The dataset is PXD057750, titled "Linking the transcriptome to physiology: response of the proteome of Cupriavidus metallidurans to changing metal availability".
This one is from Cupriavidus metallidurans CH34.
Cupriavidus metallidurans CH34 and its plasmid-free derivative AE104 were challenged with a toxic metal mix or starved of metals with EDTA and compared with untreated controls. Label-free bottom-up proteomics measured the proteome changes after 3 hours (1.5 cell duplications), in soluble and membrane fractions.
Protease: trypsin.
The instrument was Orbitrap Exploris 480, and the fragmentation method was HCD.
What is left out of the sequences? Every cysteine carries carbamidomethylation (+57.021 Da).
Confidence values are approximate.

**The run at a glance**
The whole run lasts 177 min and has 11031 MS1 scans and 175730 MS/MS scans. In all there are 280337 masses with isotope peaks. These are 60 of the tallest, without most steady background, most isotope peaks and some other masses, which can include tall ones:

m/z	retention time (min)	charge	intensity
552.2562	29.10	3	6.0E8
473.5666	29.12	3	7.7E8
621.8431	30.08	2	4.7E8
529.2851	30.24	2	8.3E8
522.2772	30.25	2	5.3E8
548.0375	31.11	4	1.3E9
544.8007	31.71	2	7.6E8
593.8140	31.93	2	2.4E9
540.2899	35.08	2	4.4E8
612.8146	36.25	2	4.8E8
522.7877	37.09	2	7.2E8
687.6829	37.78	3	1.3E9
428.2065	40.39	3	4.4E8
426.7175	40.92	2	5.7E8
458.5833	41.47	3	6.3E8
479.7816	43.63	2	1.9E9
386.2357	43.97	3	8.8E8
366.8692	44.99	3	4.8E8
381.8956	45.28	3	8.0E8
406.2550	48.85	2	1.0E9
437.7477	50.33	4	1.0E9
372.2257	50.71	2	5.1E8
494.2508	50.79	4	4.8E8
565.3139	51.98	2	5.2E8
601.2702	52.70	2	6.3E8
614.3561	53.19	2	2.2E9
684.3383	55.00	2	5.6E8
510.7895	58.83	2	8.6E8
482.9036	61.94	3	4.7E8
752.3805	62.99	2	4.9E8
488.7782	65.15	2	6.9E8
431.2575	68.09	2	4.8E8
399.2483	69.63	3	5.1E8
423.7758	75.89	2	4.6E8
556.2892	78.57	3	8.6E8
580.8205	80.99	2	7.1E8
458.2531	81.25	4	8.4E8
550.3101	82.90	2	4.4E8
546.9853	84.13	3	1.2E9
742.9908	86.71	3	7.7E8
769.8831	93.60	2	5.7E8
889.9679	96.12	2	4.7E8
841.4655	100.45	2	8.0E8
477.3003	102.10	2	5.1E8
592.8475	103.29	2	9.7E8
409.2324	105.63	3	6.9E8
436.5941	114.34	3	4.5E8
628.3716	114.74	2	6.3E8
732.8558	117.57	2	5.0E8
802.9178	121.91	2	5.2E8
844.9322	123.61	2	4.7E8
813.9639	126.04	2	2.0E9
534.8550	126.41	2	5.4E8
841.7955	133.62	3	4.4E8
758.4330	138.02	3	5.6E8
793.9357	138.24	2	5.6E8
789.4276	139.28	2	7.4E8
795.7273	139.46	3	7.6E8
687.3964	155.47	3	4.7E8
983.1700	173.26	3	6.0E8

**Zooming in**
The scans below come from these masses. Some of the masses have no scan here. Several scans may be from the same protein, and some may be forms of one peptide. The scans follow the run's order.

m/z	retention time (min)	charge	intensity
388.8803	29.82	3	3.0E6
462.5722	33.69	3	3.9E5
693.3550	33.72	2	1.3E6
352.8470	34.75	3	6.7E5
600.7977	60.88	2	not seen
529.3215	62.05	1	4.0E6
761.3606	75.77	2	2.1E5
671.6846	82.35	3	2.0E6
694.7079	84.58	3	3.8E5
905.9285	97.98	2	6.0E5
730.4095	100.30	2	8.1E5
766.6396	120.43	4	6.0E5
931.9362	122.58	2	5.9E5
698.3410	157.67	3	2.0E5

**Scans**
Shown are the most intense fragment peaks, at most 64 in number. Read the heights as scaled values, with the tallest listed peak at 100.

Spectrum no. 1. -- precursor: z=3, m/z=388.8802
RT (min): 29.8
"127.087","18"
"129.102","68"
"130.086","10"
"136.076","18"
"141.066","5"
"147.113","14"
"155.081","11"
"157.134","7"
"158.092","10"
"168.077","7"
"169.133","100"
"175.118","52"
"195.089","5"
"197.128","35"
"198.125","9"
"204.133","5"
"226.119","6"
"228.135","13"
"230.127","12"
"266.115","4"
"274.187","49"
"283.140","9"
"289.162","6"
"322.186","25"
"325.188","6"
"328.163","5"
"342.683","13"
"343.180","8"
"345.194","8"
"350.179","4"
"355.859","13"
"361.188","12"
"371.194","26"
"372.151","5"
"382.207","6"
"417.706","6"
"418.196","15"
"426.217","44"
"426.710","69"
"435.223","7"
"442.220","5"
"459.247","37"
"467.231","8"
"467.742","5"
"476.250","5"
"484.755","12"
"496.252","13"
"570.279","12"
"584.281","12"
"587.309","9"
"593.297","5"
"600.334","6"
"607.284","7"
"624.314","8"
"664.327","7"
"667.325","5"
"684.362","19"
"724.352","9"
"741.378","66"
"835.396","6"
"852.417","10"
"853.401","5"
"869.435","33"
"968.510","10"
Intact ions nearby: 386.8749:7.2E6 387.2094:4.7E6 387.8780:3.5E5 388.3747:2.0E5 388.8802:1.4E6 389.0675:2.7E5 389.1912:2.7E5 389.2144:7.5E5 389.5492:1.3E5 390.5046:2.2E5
Ion assignments: 175.118 = y1 | 322.186 = y2 | 459.247 = y3 | 230.127 = y3^2+ | 587.309 = y4 | 684.362 = y5 | 342.683 = y5^2+ | 741.378 = y6 | 371.194 = y6^2+ | 869.435 = y7 | 435.223 = y7^2+ | 968.510 = y8 | 484.755 = y8^2+ | 355.859 = y9^3+ | 197.128 = b2 | 158.092 = y1-NH3 | 442.220 = y3-NH3 | 570.279 = y4-NH3 | 667.325 = y5-NH3 | 724.352 = y6-NH3 | 852.417 = y7-NH3 | 426.710 = y7-NH3^2+ | 476.250 = y8-NH3^2+ | 169.133 = a2 | 127.087 = int. GP-CO | 155.081 = int. GP | 198.125 = int. PQ-CO | 226.119 = int. PQ | 228.135 = int. VQ | 283.140 = int. QGP | 325.188 = int. PVQ | 382.207 = int. PVQG
Candidate sequences: {"VPVQGPQHFR": "99%"}
From: Xanthine dehydrogenase, iron-sulfur cluster and FAD-binding subunit A (xdhA, Q1LPZ7)

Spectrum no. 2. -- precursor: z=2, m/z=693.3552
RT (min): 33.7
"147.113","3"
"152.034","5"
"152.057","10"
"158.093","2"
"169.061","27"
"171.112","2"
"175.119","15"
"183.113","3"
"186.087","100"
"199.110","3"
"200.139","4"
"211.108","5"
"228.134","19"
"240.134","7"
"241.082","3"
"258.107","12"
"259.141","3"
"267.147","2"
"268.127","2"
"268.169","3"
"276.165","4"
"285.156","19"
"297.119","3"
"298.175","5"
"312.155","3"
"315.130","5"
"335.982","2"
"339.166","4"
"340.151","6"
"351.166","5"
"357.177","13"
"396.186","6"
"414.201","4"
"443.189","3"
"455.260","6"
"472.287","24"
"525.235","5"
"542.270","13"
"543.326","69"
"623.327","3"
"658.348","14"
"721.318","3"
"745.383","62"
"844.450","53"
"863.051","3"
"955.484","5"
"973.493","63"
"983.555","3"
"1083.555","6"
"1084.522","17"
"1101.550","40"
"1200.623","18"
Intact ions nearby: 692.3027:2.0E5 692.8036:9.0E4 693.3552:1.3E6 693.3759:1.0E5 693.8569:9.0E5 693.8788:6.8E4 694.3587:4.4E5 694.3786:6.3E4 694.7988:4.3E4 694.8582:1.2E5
Ion assignments: 175.119 = y1 | 276.165 = y2 | 472.287 = y4 | 543.326 = y5 | 658.348 = y6 | 745.383 = y7 | 844.450 = y8 | 973.493 = y9 | 1101.550 = y10 | 1200.623 = y11 | 186.087 = b2 | 285.156 = b3 | 259.141 = y2-NH3 | 455.260 = y4-NH3 | 955.484 = y9-H2O | 1084.522 = y10-NH3 | 542.270 = y10-H2O^2+ | 169.061 = b2-NH3 | 267.147 = b3-H2O | 268.127 = b3-NH3 | 396.186 = b4-NH3 | 525.235 = b5-NH3 | 158.093 = a2 | 200.139 = int. QV-CO | 228.134 = int. QV | 258.107 = int. QE | 298.175 = int. PVT | 339.166 = int. VQE-H2O | 357.177 = int. VQE
Candidate sequences: {"GQVQEVSDAPVTR": "99%"}
From: Xanthine dehydrogenase, iron-sulfur cluster and FAD-binding subunit A (xdhA, Q1LPZ7)

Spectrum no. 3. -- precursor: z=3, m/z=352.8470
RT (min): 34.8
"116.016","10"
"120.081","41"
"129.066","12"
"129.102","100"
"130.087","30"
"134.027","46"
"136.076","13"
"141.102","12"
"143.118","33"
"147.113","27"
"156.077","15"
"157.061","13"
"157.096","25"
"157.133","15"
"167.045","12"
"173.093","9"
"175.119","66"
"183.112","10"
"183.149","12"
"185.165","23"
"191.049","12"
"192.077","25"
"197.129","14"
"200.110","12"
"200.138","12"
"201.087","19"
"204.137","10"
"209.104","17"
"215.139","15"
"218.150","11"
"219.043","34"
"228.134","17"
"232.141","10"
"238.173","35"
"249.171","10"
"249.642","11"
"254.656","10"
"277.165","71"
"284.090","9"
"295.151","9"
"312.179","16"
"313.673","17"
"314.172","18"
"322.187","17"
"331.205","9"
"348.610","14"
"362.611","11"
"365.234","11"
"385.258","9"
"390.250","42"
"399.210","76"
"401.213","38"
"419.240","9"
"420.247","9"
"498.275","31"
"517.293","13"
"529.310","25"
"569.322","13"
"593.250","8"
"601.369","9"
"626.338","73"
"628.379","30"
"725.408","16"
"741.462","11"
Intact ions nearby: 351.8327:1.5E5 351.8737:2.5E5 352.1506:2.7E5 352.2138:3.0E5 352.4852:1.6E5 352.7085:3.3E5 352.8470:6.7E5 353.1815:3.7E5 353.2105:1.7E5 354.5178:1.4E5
Ion assignments: no assignments
Candidate sequences: no confident match
Several fragments fit a peptide of similar m/z: LAEIVKPER (3+, m/z 352.21): 175.119 = y1 | 314.172 = b3 | 401.213 = y3 | 529.310 = y4 | 628.379 = y5 | 741.462 = y6

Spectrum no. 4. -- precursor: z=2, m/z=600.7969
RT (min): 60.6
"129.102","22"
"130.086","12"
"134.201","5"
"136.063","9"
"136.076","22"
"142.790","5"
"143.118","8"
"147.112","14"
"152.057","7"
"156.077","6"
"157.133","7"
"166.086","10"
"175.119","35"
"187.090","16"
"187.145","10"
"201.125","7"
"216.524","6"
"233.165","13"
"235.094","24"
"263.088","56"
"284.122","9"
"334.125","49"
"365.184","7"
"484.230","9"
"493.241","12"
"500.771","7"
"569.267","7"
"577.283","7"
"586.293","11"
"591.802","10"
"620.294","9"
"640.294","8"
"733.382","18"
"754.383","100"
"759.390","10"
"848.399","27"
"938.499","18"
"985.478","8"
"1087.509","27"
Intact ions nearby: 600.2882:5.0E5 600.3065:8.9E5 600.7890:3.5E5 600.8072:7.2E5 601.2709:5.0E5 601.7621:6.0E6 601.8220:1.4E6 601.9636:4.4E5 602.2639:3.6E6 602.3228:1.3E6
Ion assignments: 175.119 = y1 | 586.293 = y5 | 754.383 = y7 | 938.499 = y9 | 263.088 = b2 | 334.125 = b3 | 569.267 = y5-NH3 | 235.094 = a2
Candidate sequences: {"MMALPAPQADR": "99%"}
From: Xanthine dehydrogenase, iron-sulfur cluster and FAD-binding subunit A (xdhA, Q1LPZ7)

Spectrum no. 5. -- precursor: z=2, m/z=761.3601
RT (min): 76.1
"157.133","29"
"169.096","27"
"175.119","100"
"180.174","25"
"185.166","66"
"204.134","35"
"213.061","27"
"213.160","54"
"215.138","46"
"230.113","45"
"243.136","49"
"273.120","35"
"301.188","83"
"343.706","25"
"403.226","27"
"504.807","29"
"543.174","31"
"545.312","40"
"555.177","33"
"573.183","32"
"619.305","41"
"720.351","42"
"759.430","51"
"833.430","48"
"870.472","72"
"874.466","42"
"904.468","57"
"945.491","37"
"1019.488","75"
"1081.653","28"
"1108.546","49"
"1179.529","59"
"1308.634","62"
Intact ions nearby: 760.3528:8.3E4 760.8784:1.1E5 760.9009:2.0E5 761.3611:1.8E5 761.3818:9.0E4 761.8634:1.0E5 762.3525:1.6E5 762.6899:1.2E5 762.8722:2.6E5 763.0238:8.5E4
Ion assignments: 175.119 = y1 | 619.305 = y5 | 720.351 = y6 | 833.430 = y7 | 904.468 = y8 | 1019.488 = y9 | 1179.529 = y10 | 230.113 = b2 | 273.120 = int. TGN
Candidate sequences: {"QTICDALTGNLCR": "99%"}
From: Xanthine dehydrogenase, iron-sulfur cluster and FAD-binding subunit A (xdhA, Q1LPZ7)

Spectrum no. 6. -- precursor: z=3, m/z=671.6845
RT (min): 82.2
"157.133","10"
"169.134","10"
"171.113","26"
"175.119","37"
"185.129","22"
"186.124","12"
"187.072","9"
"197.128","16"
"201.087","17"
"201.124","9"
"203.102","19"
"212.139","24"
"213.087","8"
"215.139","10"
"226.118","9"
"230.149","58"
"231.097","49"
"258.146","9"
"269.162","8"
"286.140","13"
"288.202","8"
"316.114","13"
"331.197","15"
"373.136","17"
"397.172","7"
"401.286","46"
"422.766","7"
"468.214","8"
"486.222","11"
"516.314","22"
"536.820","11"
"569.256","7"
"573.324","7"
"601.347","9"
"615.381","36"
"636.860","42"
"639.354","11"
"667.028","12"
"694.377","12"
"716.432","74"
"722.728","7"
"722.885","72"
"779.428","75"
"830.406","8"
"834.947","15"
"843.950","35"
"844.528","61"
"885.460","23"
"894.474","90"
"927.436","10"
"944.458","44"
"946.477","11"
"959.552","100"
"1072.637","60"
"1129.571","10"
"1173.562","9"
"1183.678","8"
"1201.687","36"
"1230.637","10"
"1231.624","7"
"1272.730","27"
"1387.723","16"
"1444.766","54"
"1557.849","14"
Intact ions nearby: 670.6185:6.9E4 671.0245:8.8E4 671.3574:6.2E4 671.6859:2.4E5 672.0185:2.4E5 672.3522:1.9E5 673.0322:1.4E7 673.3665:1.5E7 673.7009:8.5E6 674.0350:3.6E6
Ion assignments: 175.119 = y1 | 944.458 = y8 | 1129.571 = y10 | 171.113 = b2 | 927.436 = y8-NH3
Candidate sequences: {"AVLAEDALTGKPWNEATAR": "90%"}
From: Xanthine dehydrogenase, iron-sulfur cluster and FAD-binding subunit A (xdhA, Q1LPZ7)

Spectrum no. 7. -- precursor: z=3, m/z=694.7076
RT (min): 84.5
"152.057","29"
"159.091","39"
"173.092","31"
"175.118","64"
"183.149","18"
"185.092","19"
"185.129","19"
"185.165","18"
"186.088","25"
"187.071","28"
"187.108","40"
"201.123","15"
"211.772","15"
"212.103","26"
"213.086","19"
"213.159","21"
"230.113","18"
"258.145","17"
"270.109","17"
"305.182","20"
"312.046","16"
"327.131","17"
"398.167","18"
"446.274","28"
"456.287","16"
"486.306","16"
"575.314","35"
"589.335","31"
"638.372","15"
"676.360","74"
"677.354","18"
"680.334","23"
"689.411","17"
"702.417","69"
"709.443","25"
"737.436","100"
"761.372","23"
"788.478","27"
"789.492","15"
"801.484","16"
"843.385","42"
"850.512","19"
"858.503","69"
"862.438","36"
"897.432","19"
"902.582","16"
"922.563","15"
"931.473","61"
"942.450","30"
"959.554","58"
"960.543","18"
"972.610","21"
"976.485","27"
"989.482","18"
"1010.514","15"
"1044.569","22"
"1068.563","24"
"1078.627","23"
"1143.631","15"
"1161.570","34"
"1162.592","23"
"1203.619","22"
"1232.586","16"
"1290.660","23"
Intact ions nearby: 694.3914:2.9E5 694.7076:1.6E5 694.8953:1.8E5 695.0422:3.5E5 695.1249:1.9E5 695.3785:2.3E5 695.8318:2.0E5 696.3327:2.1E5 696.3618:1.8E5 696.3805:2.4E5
Ion assignments: 175.118 = y1 | 446.274 = y4 | 575.314 = y5 | 676.360 = y6 | 862.438 = y7 | 976.485 = y8 | 1161.570 = y11 | 1232.586 = y12 | 638.372 = b6 | 737.436 = b7 | 850.512 = b8 | 186.088 = int. AGG | 159.091 = imm W
Candidate sequences: {"AAERPLVIAGGANWTEATVR": "99%"}
From: Acetolactate synthase large subunit (Rmet_1636, Q1LMV7)

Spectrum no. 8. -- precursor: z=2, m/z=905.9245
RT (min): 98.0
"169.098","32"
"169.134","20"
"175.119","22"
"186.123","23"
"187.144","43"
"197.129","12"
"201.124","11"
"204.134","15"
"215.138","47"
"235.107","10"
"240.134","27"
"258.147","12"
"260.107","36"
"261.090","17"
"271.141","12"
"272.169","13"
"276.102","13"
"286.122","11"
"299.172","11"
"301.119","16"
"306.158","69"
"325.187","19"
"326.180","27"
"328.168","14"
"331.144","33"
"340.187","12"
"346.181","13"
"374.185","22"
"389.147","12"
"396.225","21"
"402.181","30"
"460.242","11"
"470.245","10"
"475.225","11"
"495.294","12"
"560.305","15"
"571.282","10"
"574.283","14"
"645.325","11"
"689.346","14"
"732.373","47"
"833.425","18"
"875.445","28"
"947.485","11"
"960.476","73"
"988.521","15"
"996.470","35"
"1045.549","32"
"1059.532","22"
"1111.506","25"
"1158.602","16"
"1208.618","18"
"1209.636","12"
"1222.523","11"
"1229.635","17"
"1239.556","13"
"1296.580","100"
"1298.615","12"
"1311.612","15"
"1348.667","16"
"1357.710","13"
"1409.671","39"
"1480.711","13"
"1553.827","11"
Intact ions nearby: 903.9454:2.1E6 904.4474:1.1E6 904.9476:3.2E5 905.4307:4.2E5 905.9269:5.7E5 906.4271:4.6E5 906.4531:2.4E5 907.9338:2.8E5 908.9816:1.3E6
Ion assignments: 175.119 = y1 | 306.158 = y2 | 732.373 = y6 | 833.425 = y7 | 996.470 = y8 | 1111.506 = y9 | 1239.556 = y10 | 1296.580 = y11 | 1409.671 = y12 | 1480.711 = y13 | 260.107 = b3 | 331.144 = b4 | 402.181 = b5 | 1222.523 = y10-NH3 | 374.185 = a5 | 299.172 = int. LGQ
Candidate sequences: {"AGMAALGQDYTPLTDMR": "99%"}
From: Xanthine dehydrogenase, iron-sulfur cluster and FAD-binding subunit A (xdhA, Q1LPZ7)

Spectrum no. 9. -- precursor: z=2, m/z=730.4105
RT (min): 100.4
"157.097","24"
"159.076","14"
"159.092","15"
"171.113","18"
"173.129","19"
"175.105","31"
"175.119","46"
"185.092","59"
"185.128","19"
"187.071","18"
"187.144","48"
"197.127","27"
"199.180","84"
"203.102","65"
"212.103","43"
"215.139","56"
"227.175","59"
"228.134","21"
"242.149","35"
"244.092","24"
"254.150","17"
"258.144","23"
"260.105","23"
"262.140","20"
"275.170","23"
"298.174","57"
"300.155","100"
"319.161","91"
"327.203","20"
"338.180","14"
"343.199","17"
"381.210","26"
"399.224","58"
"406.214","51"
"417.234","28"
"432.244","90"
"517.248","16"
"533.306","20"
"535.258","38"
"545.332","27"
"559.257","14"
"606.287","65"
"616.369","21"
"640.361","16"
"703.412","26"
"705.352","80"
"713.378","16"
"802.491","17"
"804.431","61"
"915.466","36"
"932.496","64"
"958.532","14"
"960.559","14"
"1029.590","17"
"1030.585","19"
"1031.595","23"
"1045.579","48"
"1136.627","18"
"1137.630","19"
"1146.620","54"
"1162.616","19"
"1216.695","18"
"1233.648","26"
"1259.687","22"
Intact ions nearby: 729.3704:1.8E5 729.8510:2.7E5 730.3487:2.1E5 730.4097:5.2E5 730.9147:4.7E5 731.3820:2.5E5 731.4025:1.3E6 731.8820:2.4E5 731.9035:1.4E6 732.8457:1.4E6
Ion assignments: 533.306 = y4 | 703.412 = y6 | 802.491 = y7 | 1162.616 = y11 | 1233.648 = y12 | 227.175 = b2 | 199.180 = a2 | 159.092 = imm W
Candidate sequences: {"ILAGSTDVGLWVTK": "65%"}
From: Xanthine dehydrogenase, iron-sulfur cluster and FAD-binding subunit A (xdhA, Q1LPZ7), if the peptide is right
Probable co-eluting peptide: TTLTLQVVAEMQK (2+, m/z 731.40): 203.102 = b2 | 275.170 = y2 | 406.214 = y3 | 417.234 = b4 | 535.258 = y4 | 606.287 = y5 | 804.431 = y7 | 1146.620 = y10

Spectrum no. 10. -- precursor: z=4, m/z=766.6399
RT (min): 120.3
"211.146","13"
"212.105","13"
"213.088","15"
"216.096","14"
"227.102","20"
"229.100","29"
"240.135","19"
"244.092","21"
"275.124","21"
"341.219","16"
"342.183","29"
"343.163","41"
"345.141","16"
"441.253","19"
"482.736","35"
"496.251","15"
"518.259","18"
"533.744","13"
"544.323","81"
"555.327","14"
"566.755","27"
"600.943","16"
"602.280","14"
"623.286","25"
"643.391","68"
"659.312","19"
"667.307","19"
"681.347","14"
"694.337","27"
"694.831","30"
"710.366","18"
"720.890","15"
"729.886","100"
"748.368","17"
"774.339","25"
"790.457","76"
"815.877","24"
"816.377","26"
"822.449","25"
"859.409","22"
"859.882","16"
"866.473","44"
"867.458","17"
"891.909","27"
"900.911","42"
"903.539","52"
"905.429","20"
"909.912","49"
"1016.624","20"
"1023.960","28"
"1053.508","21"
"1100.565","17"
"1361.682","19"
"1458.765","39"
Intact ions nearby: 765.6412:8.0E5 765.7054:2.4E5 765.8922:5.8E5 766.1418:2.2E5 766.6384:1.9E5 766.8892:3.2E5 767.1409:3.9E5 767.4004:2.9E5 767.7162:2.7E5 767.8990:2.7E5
Ion assignments: 544.323 = y5 | 643.391 = y6 | 790.457 = y7 | 903.539 = y8 | 1016.624 = y9 | 212.105 = b3 | 566.755 = b12^2+ | 623.286 = b13^2+ | 694.337 = b15^2+ | 815.877 = b17^2+ | 909.912 = b19^2+ | 1023.960 = b21^2+ | 859.409 = b26^3+ | 900.911 = b19-H2O^2+ | 342.183 = int. PMI | 816.377 = b17^2+ iso1
Candidate sequences: {"GPGATHASCGVHIAAQDSTPMILFVGQIAR as its M+1 isotope": "90%"}
From: Acetolactate synthase large subunit (Rmet_1636, Q1LMV7)

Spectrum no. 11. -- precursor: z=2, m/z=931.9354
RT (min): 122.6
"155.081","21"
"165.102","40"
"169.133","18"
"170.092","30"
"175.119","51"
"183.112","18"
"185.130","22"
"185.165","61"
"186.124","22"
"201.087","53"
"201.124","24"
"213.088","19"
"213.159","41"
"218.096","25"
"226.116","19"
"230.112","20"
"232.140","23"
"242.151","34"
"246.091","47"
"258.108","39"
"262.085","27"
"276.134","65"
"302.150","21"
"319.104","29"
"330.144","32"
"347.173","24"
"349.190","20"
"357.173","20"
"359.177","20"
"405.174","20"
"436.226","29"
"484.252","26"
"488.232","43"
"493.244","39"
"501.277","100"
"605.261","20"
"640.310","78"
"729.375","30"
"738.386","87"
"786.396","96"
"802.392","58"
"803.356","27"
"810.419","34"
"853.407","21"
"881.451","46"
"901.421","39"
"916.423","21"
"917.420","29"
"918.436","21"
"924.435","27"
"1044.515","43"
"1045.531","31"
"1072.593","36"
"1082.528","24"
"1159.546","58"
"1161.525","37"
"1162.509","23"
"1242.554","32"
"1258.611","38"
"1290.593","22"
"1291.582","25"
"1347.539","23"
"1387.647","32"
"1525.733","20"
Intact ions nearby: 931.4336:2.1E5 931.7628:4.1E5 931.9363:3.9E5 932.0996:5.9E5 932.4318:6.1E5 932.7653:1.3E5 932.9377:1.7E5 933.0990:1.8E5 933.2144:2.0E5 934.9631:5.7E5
Ion assignments: 349.190 = y3 | 436.226 = y4 | 493.244 = y5 | 640.310 = y6 | 810.419 = y8 | 881.451 = y9 | 1044.515 = y10 | 1159.546 = y11 | 1258.611 = y12 | 1387.647 = y13 | 201.087 = b2 | 605.261 = b5 | 201.124 = y2-NH3 | 330.144 = b3-H2O | 242.151 = int. AAV | 347.173 = int. AFQ | 405.174 = int. FQE
Candidate sequences: {"EAFQEVDYAAVFGSMAK": "99%"}
From: Acetolactate synthase large subunit (Rmet_1636, Q1LMV7)
Probable co-eluting peptide: NMITGAAQM[Oxidation]DGAILVCSAADGPMPQTR (3+, m/z 931.43): 175.119 = y1 | 246.091 = b2 | 359.177 = b3 | 501.277 = y4 | 729.375 = y6 | 786.396 = y7 | 901.421 = y8

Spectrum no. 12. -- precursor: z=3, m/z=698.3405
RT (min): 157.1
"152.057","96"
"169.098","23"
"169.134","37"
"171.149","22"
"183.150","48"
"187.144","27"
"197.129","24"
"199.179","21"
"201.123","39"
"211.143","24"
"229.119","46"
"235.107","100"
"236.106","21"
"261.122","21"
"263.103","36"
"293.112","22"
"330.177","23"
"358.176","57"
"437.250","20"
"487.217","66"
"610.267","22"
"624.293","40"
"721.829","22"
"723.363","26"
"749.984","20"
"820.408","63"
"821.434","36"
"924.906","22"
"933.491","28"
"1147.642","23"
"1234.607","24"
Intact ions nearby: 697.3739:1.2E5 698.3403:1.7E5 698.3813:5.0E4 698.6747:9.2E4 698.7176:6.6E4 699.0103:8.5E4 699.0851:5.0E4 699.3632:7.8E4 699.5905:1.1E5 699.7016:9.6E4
Ion assignments: 624.293 = y5 | 723.363 = y6 | 820.408 = y7 | 933.491 = y8 | 1234.607 = y10 | 263.103 = b2 | 235.107 = a2
Candidate sequences: {"DFAAFVHAWDLPVACAFR": "90%"}
From: Acetolactate synthase large subunit (Rmet_1636, Q1LMV7)

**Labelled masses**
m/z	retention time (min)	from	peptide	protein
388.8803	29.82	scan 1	VPVQGPQHFR	xdhA
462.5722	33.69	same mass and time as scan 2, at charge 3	GQVQEVSDAPVTR	xdhA
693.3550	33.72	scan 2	GQVQEVSDAPVTR	xdhA
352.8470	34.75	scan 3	unlabelled	-
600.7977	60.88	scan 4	MMALPAPQADR	xdhA
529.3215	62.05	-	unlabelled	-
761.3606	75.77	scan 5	QTICDALTGNLCR	xdhA
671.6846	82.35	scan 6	AVLAEDALTGKPWNEATAR	xdhA
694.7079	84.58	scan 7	AAERPLVIAGGANWTEATVR	Acetolactate synthase large subunit (Q1LMV7)
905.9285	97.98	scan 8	AGMAALGQDYTPLTDMR	xdhA
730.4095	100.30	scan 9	ILAGSTDVGLWVTK (uncertain)	xdhA, if the peptide is right
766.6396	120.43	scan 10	GPGATHASCGVHIAAQDSTPMILFVGQIAR as its M+1 isotope	Acetolactate synthase large subunit (Q1LMV7)
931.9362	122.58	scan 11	EAFQEVDYAAVFGSMAK	Acetolactate synthase large subunit (Q1LMV7)
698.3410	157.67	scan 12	DFAAFVHAWDLPVACAFR	Acetolactate synthase large subunit (Q1LMV7)

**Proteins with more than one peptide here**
- Scans 1, 2, 4, 5, 6 and 8: 6 peptides of Xanthine dehydrogenase, iron-sulfur cluster and FAD-binding subunit A (xdhA, Q1LPZ7). These scans cover residues 12-24, 140-152, 166-176, 365-374 and 419-454 of its 498 residues. Scan 9 may belong here too.
- Scans 7, 10, 11 and 12: 4 peptides of Acetolactate synthase large subunit (Rmet_1636, Q1LMV7). These scans cover residues 83-112, 118-134 and 206-243 of its 559 residues.